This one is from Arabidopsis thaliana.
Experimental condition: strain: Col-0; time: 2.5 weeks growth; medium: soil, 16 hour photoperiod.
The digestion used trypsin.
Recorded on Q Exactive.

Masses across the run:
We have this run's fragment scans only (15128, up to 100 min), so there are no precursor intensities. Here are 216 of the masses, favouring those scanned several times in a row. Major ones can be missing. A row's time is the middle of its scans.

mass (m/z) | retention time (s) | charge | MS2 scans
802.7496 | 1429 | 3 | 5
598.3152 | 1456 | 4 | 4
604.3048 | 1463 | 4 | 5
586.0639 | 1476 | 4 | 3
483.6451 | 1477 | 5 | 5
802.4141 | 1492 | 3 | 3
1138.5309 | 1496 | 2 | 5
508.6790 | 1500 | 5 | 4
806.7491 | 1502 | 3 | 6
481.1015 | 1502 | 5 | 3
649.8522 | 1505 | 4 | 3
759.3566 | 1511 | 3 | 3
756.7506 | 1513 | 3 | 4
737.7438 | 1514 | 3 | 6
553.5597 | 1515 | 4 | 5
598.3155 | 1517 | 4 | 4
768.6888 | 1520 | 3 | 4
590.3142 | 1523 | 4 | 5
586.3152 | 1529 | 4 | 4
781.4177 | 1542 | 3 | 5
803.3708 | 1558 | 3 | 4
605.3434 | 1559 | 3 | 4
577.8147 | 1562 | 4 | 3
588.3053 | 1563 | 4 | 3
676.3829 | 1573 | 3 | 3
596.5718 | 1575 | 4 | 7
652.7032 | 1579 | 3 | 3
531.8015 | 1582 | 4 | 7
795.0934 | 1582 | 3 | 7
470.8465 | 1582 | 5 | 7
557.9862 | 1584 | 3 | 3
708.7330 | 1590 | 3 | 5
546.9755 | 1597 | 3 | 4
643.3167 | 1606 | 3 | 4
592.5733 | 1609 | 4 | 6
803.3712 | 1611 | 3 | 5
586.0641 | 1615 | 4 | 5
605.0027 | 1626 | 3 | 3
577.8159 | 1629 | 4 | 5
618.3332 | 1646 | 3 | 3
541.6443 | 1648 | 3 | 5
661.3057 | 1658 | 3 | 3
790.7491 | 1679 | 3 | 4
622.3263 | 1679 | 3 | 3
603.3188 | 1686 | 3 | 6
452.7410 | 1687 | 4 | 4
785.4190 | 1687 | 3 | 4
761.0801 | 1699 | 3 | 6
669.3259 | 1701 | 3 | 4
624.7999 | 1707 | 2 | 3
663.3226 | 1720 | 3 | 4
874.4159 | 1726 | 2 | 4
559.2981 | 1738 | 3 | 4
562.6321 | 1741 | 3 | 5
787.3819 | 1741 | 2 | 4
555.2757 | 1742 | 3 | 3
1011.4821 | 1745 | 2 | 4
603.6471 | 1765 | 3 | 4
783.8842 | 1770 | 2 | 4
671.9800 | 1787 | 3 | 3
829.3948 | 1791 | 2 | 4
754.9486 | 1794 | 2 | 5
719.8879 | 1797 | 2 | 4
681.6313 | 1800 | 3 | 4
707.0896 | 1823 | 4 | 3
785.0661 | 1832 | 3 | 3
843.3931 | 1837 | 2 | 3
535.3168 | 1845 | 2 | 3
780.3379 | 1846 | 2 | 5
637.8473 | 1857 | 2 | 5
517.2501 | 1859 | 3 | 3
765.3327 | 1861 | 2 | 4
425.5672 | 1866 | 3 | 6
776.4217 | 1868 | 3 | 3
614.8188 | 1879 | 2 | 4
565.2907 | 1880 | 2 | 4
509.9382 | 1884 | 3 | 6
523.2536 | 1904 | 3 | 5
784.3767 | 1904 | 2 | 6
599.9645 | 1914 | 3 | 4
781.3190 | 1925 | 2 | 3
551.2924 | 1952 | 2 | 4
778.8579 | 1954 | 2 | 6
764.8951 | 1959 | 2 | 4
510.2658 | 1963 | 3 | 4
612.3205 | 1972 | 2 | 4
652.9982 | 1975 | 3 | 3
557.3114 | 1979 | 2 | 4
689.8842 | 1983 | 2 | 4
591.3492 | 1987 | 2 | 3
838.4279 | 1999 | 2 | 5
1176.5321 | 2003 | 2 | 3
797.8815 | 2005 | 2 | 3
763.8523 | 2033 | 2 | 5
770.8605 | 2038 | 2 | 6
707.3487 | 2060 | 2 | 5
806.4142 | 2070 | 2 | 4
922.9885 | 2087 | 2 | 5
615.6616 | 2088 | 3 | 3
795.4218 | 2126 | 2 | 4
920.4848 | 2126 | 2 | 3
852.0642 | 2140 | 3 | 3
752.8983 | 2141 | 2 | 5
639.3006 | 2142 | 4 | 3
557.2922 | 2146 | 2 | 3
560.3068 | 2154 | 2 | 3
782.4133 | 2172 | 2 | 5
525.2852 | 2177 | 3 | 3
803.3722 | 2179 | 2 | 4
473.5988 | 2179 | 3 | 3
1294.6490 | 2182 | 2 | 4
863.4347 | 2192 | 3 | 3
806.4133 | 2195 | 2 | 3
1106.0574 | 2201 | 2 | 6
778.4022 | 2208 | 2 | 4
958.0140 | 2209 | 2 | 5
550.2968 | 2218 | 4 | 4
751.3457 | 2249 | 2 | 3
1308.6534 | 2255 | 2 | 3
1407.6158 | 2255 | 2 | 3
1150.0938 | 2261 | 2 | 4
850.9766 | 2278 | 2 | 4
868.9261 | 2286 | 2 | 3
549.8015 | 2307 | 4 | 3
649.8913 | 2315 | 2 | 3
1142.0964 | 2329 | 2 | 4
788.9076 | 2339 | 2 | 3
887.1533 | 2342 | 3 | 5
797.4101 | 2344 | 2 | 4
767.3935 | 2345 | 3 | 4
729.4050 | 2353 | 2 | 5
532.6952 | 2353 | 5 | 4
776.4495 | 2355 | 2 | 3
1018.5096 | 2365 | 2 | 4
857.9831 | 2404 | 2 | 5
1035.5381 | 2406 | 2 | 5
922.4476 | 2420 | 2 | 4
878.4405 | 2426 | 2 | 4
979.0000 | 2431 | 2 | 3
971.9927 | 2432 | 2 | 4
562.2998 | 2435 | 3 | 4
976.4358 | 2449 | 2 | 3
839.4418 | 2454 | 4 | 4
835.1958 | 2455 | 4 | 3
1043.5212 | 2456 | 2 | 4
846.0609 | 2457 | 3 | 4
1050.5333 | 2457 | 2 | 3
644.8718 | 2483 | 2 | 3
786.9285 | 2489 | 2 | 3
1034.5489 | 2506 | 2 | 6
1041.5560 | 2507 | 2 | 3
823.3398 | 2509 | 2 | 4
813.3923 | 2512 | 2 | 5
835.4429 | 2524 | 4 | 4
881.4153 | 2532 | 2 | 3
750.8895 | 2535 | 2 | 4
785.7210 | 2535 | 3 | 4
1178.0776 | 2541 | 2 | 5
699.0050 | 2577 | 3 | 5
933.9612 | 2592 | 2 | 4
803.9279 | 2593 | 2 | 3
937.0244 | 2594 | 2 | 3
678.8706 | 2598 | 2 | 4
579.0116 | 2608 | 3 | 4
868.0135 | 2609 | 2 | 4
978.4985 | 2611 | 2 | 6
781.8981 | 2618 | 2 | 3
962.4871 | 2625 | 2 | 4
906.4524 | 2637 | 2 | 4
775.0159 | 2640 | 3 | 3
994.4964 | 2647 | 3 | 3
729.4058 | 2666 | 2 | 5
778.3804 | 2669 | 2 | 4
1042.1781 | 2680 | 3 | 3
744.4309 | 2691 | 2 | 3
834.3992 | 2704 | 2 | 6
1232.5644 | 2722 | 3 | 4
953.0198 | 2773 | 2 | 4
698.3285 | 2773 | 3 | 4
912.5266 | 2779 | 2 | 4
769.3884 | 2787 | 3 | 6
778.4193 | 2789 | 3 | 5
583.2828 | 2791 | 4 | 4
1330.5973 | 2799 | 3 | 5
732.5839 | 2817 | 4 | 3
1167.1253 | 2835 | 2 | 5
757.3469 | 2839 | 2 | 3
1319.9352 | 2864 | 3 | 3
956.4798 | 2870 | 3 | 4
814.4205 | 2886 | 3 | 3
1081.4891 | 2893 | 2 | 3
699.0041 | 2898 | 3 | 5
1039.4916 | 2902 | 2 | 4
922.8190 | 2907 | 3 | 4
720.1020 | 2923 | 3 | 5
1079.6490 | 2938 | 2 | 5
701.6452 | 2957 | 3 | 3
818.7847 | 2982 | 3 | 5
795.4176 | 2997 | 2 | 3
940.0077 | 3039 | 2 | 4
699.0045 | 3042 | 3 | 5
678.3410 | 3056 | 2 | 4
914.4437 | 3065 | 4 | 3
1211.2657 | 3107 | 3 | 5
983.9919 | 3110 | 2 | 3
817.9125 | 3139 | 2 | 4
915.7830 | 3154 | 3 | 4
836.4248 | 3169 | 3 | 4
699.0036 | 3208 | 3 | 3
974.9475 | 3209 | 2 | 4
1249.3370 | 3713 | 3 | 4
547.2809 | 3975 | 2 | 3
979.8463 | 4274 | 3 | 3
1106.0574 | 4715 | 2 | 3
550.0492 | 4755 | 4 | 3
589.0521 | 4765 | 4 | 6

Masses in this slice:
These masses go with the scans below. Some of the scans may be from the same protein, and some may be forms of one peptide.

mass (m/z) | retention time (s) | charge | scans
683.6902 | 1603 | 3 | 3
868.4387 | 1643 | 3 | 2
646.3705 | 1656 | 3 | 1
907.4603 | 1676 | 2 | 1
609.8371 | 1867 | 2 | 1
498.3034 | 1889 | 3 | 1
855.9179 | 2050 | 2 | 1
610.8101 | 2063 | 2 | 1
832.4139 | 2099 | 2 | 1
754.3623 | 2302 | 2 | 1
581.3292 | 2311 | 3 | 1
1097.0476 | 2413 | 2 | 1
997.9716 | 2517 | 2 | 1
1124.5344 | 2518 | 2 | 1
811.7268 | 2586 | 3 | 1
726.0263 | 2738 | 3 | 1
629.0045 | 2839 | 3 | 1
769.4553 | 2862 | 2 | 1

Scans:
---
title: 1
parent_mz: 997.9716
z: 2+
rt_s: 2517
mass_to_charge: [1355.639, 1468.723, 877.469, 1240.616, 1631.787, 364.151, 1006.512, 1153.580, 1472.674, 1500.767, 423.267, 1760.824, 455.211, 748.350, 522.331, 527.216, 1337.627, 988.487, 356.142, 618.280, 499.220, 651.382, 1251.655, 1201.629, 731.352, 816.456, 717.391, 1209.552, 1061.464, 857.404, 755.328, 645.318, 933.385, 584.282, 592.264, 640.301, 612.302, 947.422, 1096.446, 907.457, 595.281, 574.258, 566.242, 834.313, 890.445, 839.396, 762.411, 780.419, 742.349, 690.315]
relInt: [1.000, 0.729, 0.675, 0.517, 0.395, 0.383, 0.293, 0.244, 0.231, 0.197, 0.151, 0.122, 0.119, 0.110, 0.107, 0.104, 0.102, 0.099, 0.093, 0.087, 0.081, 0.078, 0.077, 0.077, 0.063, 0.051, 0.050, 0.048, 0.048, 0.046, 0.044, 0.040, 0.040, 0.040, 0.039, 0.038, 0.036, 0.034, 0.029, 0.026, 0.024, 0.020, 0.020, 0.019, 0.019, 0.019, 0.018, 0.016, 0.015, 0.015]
Fragment matches:
- 364.151: b(3)+
- 423.267: y(3)+
- 499.220: a(4)+
- 522.331: y(4)+
- 527.216: b(4)+
- 612.302: y(10)-NH3++
- 618.280: int. PEEVY
- 640.301: b(5)+
- 651.382: y(5)+
- 755.328: b(6)+
- 762.411: y(6)-H2O+
- 780.419: y(6)+
- 877.469: y(7)+
- 1006.512: y(8)+
- 1153.580: y(9)+
- 1240.616: y(10)+
- 1337.627: y(11)-H2O+
- 1355.639: y(11)+
- 1468.723: y(12)+
- 1631.787: y(13)+
- 1760.824: y(14)+
Possible identities:
- YAEYLDSFEPEEVYLK (0.99)
From: Succinate dehydrogenase subunit 5, mitochondrial (SDH5, Q9SX77)

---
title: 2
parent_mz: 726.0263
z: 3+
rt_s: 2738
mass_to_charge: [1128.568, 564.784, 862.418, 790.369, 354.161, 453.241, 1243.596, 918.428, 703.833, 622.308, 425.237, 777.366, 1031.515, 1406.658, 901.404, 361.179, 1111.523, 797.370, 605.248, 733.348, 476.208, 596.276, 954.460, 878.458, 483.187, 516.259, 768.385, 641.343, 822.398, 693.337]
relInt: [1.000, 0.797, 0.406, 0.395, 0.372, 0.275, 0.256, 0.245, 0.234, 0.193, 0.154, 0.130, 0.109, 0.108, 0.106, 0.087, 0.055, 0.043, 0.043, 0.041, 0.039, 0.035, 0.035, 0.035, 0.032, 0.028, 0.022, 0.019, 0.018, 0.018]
Fragment matches:
- 354.161: b(3)+
- 361.179: y(3)+
- 425.237: a(4)+
- 453.241: b(4)+
- 476.208: y(4)+
- 483.187: int. GFYD
- 516.259: y(9)++
- 564.784: y(10)++
- 605.248: y(5)+
- 622.308: y(11)++
- 703.833: y(12)++
- 733.348: y(6)+
- 777.366: y(13)++
- 790.369: y(7)+
- 797.370: y(14)-NH3++
- 862.418: y(15)++
- 901.404: y(8)-NH3+
- 918.428: y(8)+
- 1031.515: y(9)+
- 1111.523: y(10)-NH3+
- 1128.568: y(10)+
- 1243.596: y(11)+
- 1406.658: y(12)+
Possible identities:
- (pyro)-QIEVLGFYDPLQGKEDADR (0.99)
From: Small ribosomal subunit protein bS16cy (RPS16-1, O65686)

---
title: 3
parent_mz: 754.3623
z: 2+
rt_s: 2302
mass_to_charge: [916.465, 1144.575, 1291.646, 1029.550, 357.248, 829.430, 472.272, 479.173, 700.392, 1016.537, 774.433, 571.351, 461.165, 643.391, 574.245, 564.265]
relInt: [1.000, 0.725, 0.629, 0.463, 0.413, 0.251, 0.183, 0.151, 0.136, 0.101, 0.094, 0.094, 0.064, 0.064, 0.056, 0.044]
Fragment matches:
- 357.248: y(3)+
- 461.165: b(4)-H2O+
- 472.272: y(4)+
- 479.173: b(4)+
- 571.351: y(5)+
- 574.245: b(5)-H2O+
- 700.392: y(6)+
- 829.430: y(7)+
- 916.465: y(8)+
- 1029.550: y(9)+
- 1144.575: y(10)+
- 1291.646: y(11)+
Possible identities:
- SEFDLSEEVDPIK (0.99)
From: 2,3-bisphosphoglycerate-independent phosphoglycerate mutase (At3g53470, F4JAF4)

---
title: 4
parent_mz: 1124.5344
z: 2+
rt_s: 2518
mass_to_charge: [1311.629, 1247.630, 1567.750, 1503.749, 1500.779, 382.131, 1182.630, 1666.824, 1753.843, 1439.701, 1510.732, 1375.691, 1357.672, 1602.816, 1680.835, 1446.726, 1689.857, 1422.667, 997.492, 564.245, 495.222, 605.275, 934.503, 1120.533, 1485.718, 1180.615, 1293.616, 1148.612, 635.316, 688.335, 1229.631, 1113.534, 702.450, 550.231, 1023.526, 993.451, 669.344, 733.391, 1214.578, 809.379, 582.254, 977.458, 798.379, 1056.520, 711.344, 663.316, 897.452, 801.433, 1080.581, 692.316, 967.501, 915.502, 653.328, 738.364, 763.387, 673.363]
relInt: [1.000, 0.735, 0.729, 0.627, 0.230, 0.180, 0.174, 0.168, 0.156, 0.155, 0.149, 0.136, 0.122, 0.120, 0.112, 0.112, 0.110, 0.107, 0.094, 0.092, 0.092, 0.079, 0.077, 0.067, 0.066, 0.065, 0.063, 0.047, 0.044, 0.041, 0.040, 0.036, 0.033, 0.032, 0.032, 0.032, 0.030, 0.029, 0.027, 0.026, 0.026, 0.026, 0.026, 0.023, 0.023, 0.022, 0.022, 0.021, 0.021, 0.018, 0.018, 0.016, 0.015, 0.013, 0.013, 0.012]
Fragment matches:
- 495.222: b(3)+
- 564.245: b(4)-H2O+
- 582.254: b(4)+
- 663.316: b(5)-H2O+
- 669.344: y(5)+
- 711.344: y(12)-H2O++
- 798.379: y(6)+
- 809.379: b(7)+
- 897.452: y(7)+
- 934.503: y(8)-CH4SO+
- 1113.534: y(9)+
- 1214.578: y(10)+
- 1247.630: y(11)-CH4SO+
- 1293.616: y(11)-H2O+
- 1311.629: y(11)+
- 1375.691: y(12)-CH4SO+
- 1422.667: y(12)-NH3+
- 1439.701: y(12)+
- 1446.726: y(13)-CH4SO+
- 1503.749: y(14)-CH4SO+
- 1510.732: y(13)+
- 1567.750: y(14)+
- 1602.816: y(15)-CH4SO+
- 1666.824: y(15)+
- 1689.857: y(16)-CH4SO+
- 1753.843: y(16)+
Possible identities:
- YW(diox)LSVGAQPTDTVESM(ox)LFR (0.85)
From: Small ribosomal subunit protein bS16cy (RPS16-1, O65686)

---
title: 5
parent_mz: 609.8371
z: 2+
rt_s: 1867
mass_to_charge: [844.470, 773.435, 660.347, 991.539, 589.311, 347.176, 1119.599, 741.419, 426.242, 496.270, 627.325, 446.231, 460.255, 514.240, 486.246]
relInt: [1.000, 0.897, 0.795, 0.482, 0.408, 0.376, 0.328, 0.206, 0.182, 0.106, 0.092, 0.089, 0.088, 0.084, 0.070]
Fragment matches:
- 426.242: y(4)+
- 496.270: y(9)++
- 589.311: y(5)+
- 660.347: y(6)+
- 773.435: y(7)+
- 844.470: y(8)+
- 991.539: y(9)+
- 1119.599: y(11)+
Possible identities:
- VGAFALAYAAHK (0.99)
From: hypothetical protein (AT9943_LOCUS7823, A0A7G2EE86)

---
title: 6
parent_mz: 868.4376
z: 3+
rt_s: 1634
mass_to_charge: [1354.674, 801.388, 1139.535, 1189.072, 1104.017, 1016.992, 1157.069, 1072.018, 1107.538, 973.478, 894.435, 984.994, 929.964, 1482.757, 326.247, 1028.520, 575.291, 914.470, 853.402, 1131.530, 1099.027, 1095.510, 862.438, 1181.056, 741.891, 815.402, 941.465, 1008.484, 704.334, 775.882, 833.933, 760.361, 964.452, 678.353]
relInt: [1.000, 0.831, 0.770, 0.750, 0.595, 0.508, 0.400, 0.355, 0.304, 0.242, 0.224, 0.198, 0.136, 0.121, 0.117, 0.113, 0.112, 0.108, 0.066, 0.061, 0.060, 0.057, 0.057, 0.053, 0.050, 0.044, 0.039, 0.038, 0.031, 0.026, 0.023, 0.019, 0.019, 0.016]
Fragment matches:
- 326.247: b(3)+
- 575.291: y(5)+
- 704.334: y(6)+
- 741.891: y(13)++
- 801.388: y(7)+
- 815.402: y(14)++
- 862.438: p-H2O+++
- 894.435: y(16)++
- 914.470: y(8)+
- 929.964: y(17)++
- 973.478: y(18)++
- 984.994: y(19)-CH4SO++
- 1008.484: y(19)-NH3++
- 1016.992: y(19)++
- 1028.520: y(9)+
- 1072.018: y(20)-CH4SO++
- 1095.510: y(20)-NH3++
- 1099.027: b(21)-NH3++
- 1104.017: y(20)++
- 1107.538: b(21)++
- 1139.535: y(21)++
- 1157.069: y(22)-CH4SO++
- 1189.072: y(22)++
- 1354.674: y(12)+
- 1482.757: y(13)+
Possible identities:
- IIVAC(pam)SSAGTM(ox)KPTQNLPEGQQSR (0.90)
From: Rhodanese-like domain-containing protein 14, chloroplastic (At4g27700, Q94A65)

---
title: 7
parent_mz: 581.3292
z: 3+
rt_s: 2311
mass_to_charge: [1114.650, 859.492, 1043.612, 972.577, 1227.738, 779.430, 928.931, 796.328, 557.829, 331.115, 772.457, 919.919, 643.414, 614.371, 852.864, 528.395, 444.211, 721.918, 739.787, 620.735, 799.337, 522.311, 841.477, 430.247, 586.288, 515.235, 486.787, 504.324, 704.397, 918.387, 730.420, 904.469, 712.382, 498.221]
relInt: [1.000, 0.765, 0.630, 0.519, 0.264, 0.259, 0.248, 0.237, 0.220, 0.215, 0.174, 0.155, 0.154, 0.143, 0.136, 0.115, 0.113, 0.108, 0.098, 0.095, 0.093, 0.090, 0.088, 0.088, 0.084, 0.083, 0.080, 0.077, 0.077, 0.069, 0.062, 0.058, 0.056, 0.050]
Fragment matches:
- 430.247: y(7)++
- 486.787: y(8)++
- 522.311: y(9)++
- 557.829: y(10)++
- 841.477: y(7)-H2O+
- 859.492: y(7)+
- 972.577: y(8)+
- 1043.612: y(9)+
- 1114.650: y(10)+
Possible identities:
- EKELQAAIVENEKLK (0.85)
From: Putative WEB family protein At1g65010, chloroplastic (At1g65010, F4I8B9)

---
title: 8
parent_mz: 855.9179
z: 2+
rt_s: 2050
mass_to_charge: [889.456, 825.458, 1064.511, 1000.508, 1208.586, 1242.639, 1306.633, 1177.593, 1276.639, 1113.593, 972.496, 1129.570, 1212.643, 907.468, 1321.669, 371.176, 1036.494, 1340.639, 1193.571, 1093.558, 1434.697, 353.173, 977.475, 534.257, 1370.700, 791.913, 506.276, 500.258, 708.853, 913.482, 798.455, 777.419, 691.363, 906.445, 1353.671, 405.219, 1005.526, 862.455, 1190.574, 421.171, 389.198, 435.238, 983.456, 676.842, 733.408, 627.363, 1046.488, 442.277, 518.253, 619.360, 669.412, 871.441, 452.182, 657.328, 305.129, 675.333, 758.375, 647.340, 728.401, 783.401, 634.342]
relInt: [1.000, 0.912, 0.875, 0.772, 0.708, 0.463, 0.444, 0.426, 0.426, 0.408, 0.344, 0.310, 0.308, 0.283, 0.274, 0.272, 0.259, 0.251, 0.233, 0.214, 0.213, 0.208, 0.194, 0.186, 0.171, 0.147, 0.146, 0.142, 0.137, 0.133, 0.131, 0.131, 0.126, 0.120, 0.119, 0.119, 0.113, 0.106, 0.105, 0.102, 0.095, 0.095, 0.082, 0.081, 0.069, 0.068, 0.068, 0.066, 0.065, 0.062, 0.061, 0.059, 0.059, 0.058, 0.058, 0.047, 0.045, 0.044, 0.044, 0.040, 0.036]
Fragment matches:
- 305.129: y(2)-NH3+
- 405.219: b(3)+
- 421.171: int. YQE
- 435.238: y(3)+
- 442.277: y(4)-CH4SO+
- 506.276: y(4)+
- 534.257: b(4)+
- 619.360: y(5)+
- 647.340: b(5)+
- 708.853: y(12)-H2O++
- 733.408: y(6)+
- 798.455: y(7)-CH4SO+
- 862.455: y(7)+
- 913.482: y(8)-CH4SO+
- 977.475: y(8)+
- 1000.508: y(9)-CH4SO+
- 1046.488: y(9)-H2O+
- 1064.511: y(9)+
- 1113.593: y(10)-CH4SO+
- 1177.593: y(10)+
- 1242.639: y(11)-CH4SO+
- 1306.633: y(11)+
- 1370.700: y(12)-CH4SO+
- 1434.697: y(12)+
Possible identities:
- IYQEISDENLALM(ox)R (0.90)
From: hypothetical protein (AT9943_LOCUS19608, A0A7G2F8W7)

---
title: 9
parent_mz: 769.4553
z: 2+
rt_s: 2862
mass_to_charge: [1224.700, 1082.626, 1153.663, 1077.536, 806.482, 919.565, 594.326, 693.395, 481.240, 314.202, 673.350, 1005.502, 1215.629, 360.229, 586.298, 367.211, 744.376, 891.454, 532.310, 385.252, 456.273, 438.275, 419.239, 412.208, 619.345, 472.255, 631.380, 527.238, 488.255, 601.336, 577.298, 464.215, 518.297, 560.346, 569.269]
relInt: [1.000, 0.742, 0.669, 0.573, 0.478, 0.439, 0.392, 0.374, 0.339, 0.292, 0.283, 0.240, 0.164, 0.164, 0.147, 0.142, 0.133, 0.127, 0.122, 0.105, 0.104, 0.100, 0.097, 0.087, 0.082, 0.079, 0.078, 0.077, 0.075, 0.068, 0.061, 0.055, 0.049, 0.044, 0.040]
Fragment matches:
- 438.275: b(5)-H2O+
- 464.215: y(4)-NH3+
- 481.240: y(4)+
- 577.298: y(5)-NH3+
- 594.326: y(5)+
- 601.336: b(6)-H2O+
- 619.345: b(6)+
- 693.395: y(6)+
- 806.482: y(7)+
- 919.565: y(8)+
- 1082.626: y(9)+
- 1153.663: y(10)+
- 1224.700: y(11)+
Possible identities:
- SLIAAYLLVLNGYK (0.99)
From: Rhodanese-like domain-containing protein 14, chloroplastic (At4g27700, Q94A65)

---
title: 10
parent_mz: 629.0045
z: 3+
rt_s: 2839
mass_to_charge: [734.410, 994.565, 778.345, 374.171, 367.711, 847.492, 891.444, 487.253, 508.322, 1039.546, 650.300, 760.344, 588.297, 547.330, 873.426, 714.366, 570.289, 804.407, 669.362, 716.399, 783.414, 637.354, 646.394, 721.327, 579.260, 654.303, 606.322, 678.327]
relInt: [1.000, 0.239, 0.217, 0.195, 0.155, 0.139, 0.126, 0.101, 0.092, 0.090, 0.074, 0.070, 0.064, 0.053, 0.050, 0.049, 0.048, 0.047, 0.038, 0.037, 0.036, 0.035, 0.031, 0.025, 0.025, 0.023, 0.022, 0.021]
Fragment matches:
- 367.711: y(6)++
- 374.171: int. PEF
- 487.253: int. FIPE
- 508.322: y(4)+
- 579.260: b(5)+
- 637.354: y(5)+
- 650.300: b(6)+
- 716.399: y(6)-H2O+
- 721.327: b(7)+
- 734.410: y(6)+
- 760.344: b(8)-H2O+
- 778.345: b(8)+
- 847.492: y(7)+
- 873.426: b(9)-H2O+
- 891.444: b(9)+
- 994.565: y(8)+
Possible identities:
- W(kyn)AM(ox)LGAAGIFIPEFLTK (0.85)
From: Photosystem I chlorophyll a/b-binding protein 2, chloroplastic (LHCA2, Q9SYW8)

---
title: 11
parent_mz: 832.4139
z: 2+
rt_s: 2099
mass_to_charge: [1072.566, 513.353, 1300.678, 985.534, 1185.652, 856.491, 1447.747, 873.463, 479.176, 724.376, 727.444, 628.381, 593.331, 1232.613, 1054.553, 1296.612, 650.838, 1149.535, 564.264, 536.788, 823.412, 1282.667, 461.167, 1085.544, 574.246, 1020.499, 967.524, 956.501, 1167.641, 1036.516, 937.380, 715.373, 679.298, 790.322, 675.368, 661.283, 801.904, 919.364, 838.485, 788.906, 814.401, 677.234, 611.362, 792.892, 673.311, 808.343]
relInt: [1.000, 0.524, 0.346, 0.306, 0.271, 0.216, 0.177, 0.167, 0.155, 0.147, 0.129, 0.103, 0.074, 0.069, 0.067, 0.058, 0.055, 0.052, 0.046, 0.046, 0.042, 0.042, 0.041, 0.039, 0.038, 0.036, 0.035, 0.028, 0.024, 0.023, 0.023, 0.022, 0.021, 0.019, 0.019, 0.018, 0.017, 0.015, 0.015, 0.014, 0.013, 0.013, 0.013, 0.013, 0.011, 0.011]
Against scan 3, this peptide measures about 156.10 Da heavier. Recurring here: that scan's b(4)+. Moved by the same mass: scan 3's y(3)+ to 513.353 (y(4)+ here), y(4)+ to 628.381 (y(5)+ here), y(5)+ to 727.444 (y(6)+ here), y(6)+ to 856.491 (y(7)+ here), y(7)+ to 985.534 (y(8)+ here).
Fragment matches:
- 461.167: b(4)-H2O+
- 479.176: b(4)+
- 513.353: y(4)+
- 536.788: y(9)++
- 574.246: b(5)-H2O+
- 593.331: y(10)++
- 628.381: y(5)+
- 650.838: y(11)++
- 661.283: b(6)-H2O+
- 679.298: b(6)+
- 715.373: y(12)-H2O++
- 724.376: y(12)++
- 727.444: y(6)+
- 788.906: y(13)++
- 790.322: b(7)-H2O+
- 808.343: b(7)+
- 823.412: p-H2O++
- 838.485: y(7)-H2O+
- 856.491: y(7)+
- 919.364: b(8)-H2O+
- 937.380: b(8)+
- 967.524: y(8)-H2O+
- 985.534: y(8)+
- 1054.553: y(9)-H2O+
- 1072.566: y(9)+
- 1167.641: y(10)-H2O+
- 1185.652: y(10)+
- 1282.667: y(11)-H2O+
- 1300.678: y(11)+
- 1447.747: y(12)+
Possible identities:
- SEFDLSEEVDPIKR (0.99)
From: 2,3-bisphosphoglycerate-independent phosphoglycerate mutase (At3g53470, F4JAF4)

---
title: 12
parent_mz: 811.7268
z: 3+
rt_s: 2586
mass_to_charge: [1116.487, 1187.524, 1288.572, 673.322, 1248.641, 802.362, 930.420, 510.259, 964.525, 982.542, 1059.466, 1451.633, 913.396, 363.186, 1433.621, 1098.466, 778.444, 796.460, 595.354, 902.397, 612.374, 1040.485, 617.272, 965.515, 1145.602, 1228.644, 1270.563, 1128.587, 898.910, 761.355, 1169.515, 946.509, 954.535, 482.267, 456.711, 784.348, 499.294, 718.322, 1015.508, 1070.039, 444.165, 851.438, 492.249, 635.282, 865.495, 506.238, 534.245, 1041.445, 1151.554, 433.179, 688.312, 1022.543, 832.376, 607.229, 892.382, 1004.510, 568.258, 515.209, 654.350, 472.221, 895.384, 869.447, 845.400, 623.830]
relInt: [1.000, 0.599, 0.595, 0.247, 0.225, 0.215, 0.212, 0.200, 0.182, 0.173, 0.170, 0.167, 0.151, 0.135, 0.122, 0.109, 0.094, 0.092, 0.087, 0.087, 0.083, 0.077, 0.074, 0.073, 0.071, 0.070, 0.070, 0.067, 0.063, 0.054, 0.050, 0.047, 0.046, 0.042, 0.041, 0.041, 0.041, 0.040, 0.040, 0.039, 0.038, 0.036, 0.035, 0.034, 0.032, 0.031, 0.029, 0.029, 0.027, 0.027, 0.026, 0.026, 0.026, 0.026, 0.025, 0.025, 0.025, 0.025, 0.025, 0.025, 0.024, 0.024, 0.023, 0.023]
Fragment matches:
- 363.186: y(3)+
- 456.711: y(7)-H2O++
- 472.221: int. TPSW
- 492.249: y(4)-H2O+
- 510.259: y(4)+
- 595.354: b(6)-NH3+
- 612.374: b(6)+
- 635.282: int. PSWYT
- 673.322: y(5)+
- 778.444: b(8)-H2O+
- 784.348: y(6)-H2O+
- 796.460: b(8)+
- 802.362: y(6)+
- 902.397: y(15)-H2O++
- 913.396: y(7)-NH3+
- 930.420: y(7)+
- 964.525: b(9)-H2O+
- 965.515: b(9)-NH3+
- 982.542: b(9)+
- 1041.445: y(8)-H2O+
- 1059.466: y(8)+
- 1098.466: y(9)-H2O+
- 1116.487: y(9)+
- 1128.587: b(10)-NH3+
- 1145.602: b(10)+
- 1151.554: y(20)-H2O++
- 1169.515: y(10)-H2O+
- 1187.524: y(10)+
- 1228.644: b(11)-H2O+
- 1270.563: y(11)-H2O+
- 1288.572: y(11)+
- 1433.621: y(12)-H2O+
- 1451.633: y(12)+
Possible identities:
- IGILNTPSWYTAGEQEYFTDK (0.99)
From: Photosystem I chlorophyll a/b-binding protein 2, chloroplastic (LHCA2, Q9SYW8)

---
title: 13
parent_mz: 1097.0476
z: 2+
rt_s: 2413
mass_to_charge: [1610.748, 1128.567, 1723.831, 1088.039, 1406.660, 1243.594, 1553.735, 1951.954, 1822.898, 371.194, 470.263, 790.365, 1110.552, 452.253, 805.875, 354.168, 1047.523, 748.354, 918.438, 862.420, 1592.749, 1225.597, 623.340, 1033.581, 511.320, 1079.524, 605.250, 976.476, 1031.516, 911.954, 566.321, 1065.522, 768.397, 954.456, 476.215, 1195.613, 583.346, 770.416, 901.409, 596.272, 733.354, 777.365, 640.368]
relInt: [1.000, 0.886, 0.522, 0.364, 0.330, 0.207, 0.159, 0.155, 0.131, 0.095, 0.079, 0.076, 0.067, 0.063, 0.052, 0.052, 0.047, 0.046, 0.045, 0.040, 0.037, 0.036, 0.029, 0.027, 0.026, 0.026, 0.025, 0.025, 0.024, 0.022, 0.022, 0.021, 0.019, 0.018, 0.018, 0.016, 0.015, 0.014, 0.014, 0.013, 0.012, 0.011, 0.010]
Compared with scan 2, the neutral mass is about 17.02 Da heavier. Shared peaks include scan 2's y(7)+, y(8)+, y(9)+, y(10)+, y(11)+, y(12)+, y(13)++ and y(15)++. Moved by the same mass: that scan's b(3)+ to 371.194, b(4)+ to 470.263.
Fragment matches:
- 354.168: b(3)-NH3+
- 371.194: b(3)+
- 452.253: b(4)-H2O+
- 470.263: b(4)+
- 476.215: y(4)+
- 566.321: b(5)-NH3+
- 583.346: b(5)+
- 605.250: y(5)+
- 623.340: b(6)-NH3+
- 640.368: b(6)+
- 733.354: y(6)+
- 770.416: b(7)-NH3+
- 777.365: y(13)++
- 790.365: y(7)+
- 805.875: y(14)++
- 862.420: y(15)++
- 901.409: y(8)-NH3+
- 911.954: y(16)++
- 918.438: y(8)+
- 976.476: y(17)++
- 1031.516: y(9)+
- 1047.523: b(9)-H2O+
- 1065.522: b(9)+
- 1088.039: p-H2O++
- 1110.552: y(10)-H2O+
- 1128.567: y(10)+
- 1225.597: y(11)-H2O+
- 1243.594: y(11)+
- 1406.660: y(12)+
- 1553.735: y(13)+
- 1592.749: y(14)-H2O+
- 1610.748: y(14)+
- 1723.831: y(15)+
- 1822.898: y(16)+
- 1951.954: y(17)+
Possible identities:
- QIEVLGFYDPLQGKEDADR (0.99)
From: Small ribosomal subunit protein bS16cy (RPS16-1, O65686)

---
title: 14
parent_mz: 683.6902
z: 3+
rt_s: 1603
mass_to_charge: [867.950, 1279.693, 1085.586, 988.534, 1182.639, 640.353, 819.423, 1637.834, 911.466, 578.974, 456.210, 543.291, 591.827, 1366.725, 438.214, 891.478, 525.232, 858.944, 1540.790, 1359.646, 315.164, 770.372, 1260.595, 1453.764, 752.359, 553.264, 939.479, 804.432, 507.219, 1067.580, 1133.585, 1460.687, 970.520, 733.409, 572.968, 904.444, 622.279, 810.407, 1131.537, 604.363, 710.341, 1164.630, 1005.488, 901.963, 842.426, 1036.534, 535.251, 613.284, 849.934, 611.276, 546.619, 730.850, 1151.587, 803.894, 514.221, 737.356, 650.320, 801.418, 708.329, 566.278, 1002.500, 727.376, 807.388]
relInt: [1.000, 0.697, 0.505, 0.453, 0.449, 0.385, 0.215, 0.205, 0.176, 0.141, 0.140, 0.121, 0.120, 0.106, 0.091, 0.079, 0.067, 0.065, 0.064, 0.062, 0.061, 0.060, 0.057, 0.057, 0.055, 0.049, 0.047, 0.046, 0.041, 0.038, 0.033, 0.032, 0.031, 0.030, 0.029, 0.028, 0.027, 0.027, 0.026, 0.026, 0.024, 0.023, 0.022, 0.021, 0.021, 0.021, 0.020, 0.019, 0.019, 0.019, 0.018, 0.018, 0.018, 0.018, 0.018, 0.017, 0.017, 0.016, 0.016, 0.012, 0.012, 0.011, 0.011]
Fragment matches:
- 315.164: b(3)+
- 456.210: int. PPSSS
- 543.291: y(10)++
- 553.264: int. PPSSSP
- 591.827: y(11)++
- 604.363: y(5)+
- 613.284: int. PSAEEV
- 640.353: y(12)++
- 727.376: y(14)++
- 733.409: y(6)+
- 752.359: b(8)-H2O+
- 770.372: b(8)+
- 819.423: y(16)++
- 858.944: y(17)-H2O++
- 867.950: y(17)++
- 891.478: y(8)+
- 911.466: y(18)++
- 970.520: y(9)-H2O+
- 988.534: y(9)+
- 1067.580: y(10)-H2O+
- 1085.586: y(10)+
- 1164.630: y(11)-H2O+
- 1182.639: y(11)+
- 1279.693: y(12)+
- 1366.725: y(13)+
- 1453.764: y(14)+
- 1540.790: y(15)+
- 1637.834: y(16)+
Possible identities:
- NISPPSSSPPPPSAEEVTKK (0.99)
From: hypothetical protein (AT9943_LOCUS7823, A0A7G2EE86)

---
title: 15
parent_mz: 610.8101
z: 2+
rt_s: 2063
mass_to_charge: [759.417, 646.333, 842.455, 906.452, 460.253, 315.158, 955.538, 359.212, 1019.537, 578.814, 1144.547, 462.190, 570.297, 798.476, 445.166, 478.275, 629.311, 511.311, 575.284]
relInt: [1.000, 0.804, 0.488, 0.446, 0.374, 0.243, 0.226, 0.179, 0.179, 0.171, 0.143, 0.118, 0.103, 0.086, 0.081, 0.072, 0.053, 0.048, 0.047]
Fragment matches:
- 315.158: y(5)-NH3++
- 460.253: y(4)+
- 575.284: b(5)+
- 578.814: p-CH4SO++
- 629.311: y(5)-NH3+
- 646.333: y(5)+
- 759.417: y(6)+
- 842.455: y(7)-CH4SO+
- 906.452: y(7)+
- 955.538: y(8)-CH4SO+
- 1019.537: y(8)+
Possible identities:
- SNLM(ox)LWTSPR (0.99)
From: 2,3-bisphosphoglycerate-independent phosphoglycerate mutase (At3g53470, F4JAF4)

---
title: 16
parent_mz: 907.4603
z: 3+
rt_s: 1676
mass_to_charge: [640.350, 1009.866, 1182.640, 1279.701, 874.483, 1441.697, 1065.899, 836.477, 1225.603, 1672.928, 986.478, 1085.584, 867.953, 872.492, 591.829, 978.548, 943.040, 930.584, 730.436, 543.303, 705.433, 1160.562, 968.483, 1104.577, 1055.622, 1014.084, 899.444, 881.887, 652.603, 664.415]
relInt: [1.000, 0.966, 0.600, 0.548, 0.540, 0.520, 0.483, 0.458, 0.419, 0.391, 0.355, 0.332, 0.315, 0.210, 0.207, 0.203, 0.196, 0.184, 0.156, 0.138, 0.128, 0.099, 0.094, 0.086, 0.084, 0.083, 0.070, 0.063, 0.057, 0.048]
Relative to scan 14, the neutral mass is about 671.31 Da heavier. Recurring here: that scan's y(10)+, y(10)++, y(11)+, y(11)++, y(12)+, y(12)++ and y(17)++. Moved by the same mass: that scan's b(3)+ to 986.478 (b(9)+ here), b(8)+ to 1441.697 (b(14)+ here).
Fragment matches:
- 543.303: y(10)++
- 591.829: y(11)++
- 640.350: y(12)++
- 867.953: y(17)++
- 899.444: b(8)+
- 968.483: b(9)-H2O+
- 986.478: b(9)+
- 1085.584: y(10)+
- 1182.640: y(11)+
- 1279.701: y(12)+
- 1441.697: b(14)+
Possible identities:
- AEDIDKNISPPSSSPPPPSAEEVTKK (0.60)
From: hypothetical protein (AT9943_LOCUS7823, A0A7G2EE86), if the peptide is right

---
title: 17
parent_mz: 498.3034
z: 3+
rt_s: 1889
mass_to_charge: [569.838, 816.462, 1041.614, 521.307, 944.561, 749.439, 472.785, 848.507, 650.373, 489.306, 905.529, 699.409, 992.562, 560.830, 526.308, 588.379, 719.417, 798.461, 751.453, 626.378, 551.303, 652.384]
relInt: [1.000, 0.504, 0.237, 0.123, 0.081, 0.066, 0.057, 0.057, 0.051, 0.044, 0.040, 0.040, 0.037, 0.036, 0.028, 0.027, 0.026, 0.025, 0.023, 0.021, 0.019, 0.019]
Fragment matches:
- 472.785: y(9)++
- 489.306: y(5)+
- 521.307: y(10)++
- 526.308: int. PMVVV
- 551.303: int. PPKPM
- 560.830: y(11)-H2O++
- 569.838: y(11)++
- 588.379: y(6)+
- 626.378: y(12)++
- 650.373: int. PPKPMV
- 652.384: int. PKPMVV
- 719.417: y(7)+
- 798.461: y(8)-H2O+
- 816.462: y(8)+
- 905.529: b(9)+
- 944.561: y(9)+
- 1041.614: y(10)+
Possible identities:
- AGLIPPKPMVVVGSK (0.99)
From: Small ribosomal subunit protein bS16cy (RPS16-1, O65686)

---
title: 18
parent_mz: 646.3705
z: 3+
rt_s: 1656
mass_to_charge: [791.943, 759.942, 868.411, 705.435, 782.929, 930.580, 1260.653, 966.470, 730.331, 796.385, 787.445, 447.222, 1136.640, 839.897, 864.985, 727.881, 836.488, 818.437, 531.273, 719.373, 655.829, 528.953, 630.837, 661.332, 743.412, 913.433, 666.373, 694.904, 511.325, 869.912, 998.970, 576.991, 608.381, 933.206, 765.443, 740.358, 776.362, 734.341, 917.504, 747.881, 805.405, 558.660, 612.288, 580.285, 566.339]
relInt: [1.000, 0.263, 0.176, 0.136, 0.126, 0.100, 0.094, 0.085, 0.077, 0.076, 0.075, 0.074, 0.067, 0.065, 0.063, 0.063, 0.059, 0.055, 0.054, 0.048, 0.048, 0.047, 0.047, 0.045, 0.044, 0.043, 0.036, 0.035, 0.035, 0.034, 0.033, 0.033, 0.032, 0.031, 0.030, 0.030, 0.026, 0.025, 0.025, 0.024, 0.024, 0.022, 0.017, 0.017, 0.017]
Compared with scan 17, this peptide measures about 444.20 Da heavier. Shifted by that mass, divided by the ion's charge: that scan's y(8)+ to 1260.653 (y(12)+ here), y(10)++ to 743.412 (y(14)++ here), y(11)++ to 791.943 (y(15)++ here).
Fragment matches:
- 447.222: y(4)+
- 630.837: y(12)++
- 719.373: y(7)+
- 743.412: y(14)++
- 759.942: y(15)-CH4SO++
- 782.929: y(15)-H2O++
- 791.943: y(15)++
- 818.437: y(8)+
- 917.504: y(9)+
- 1260.653: y(12)+
Possible identities:
- AGLIPPKPM(ox)VVVGSKN(deam)GQK (0.75)
- AGLIPPKPM(ox)VVVGSKNGQ(deam)K (0.05)
From: Small ribosomal subunit protein bS16cy (RPS16-1, O65686), if the peptide is right

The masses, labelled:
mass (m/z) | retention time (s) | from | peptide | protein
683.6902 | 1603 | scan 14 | NISPPSSSPPPPSAEEVTKK | hypothetical protein (A0A7G2EE86)
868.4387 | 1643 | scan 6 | IIVAC(pam)SSAGTM(ox)KPTQNLPEGQQSR | At4g27700
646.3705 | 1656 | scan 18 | AGLIPPKPM(ox)VVVGSKN(deam)GQK (uncertain) | RPS16-1, if the peptide is right
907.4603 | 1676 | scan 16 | AEDIDKNISPPSSSPPPPSAEEVTKK (uncertain) | hypothetical protein (A0A7G2EE86), if the peptide is right
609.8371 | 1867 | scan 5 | VGAFALAYAAHK | hypothetical protein (A0A7G2EE86)
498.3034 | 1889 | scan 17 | AGLIPPKPMVVVGSK | RPS16-1
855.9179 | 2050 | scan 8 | IYQEISDENLALM(ox)R | hypothetical protein (A0A7G2F8W7)
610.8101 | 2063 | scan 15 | SNLM(ox)LWTSPR | 2,3-bisphosphoglycerate-independent phosphoglycerate mutase (F4JAF4)
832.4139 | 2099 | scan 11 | SEFDLSEEVDPIKR | 2,3-bisphosphoglycerate-independent phosphoglycerate mutase (F4JAF4)
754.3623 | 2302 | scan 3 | SEFDLSEEVDPIK | 2,3-bisphosphoglycerate-independent phosphoglycerate mutase (F4JAF4)
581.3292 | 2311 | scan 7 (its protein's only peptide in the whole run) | EKELQAAIVENEKLK | At1g65010 (rests on one peptide)
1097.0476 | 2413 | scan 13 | QIEVLGFYDPLQGKEDADR | RPS16-1
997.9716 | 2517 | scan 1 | YAEYLDSFEPEEVYLK | SDH5
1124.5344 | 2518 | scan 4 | YW(diox)LSVGAQPTDTVESM(ox)LFR | RPS16-1
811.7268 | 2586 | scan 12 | IGILNTPSWYTAGEQEYFTDK | LHCA2
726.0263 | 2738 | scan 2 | (pyro)-QIEVLGFYDPLQGKEDADR | RPS16-1
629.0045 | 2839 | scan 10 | W(kyn)AM(ox)LGAAGIFIPEFLTK | LHCA2
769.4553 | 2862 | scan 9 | SLIAAYLLVLNGYK | At4g27700

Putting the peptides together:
- Scans 2, 4, 13 and 17: 3 peptides of Small ribosomal subunit protein bS16cy (RPS16-1, O65686). These scans cover residues 33-51 and 61-94 of its 113 residues. Scan 18 may belong here too.
- Scans 3, 11 and 15: 3 peptides of 2,3-bisphosphoglycerate-independent phosphoglycerate mutase (At3g53470, F4JAF4). These scans cover residues 87-100 and 104-113 of its 136 residues.
- Scans 5 and 14: 2 peptides of hypothetical protein (AT9943_LOCUS7823, A0A7G2EE86). These scans cover residues 51-70 and 157-168 of its 891 residues. Scan 16 may belong here too.
- Scans 6 and 9: 2 peptides of Rhodanese-like domain-containing protein 14, chloroplastic (At4g27700, Q94A65). These scans cover residues 162-199 of its 224 residues.
- Scans 10 and 12: 2 peptides of Photosystem I chlorophyll a/b-binding protein 2, chloroplastic (LHCA2, Q9SYW8). These scans cover residues 100-137 of its 257 residues.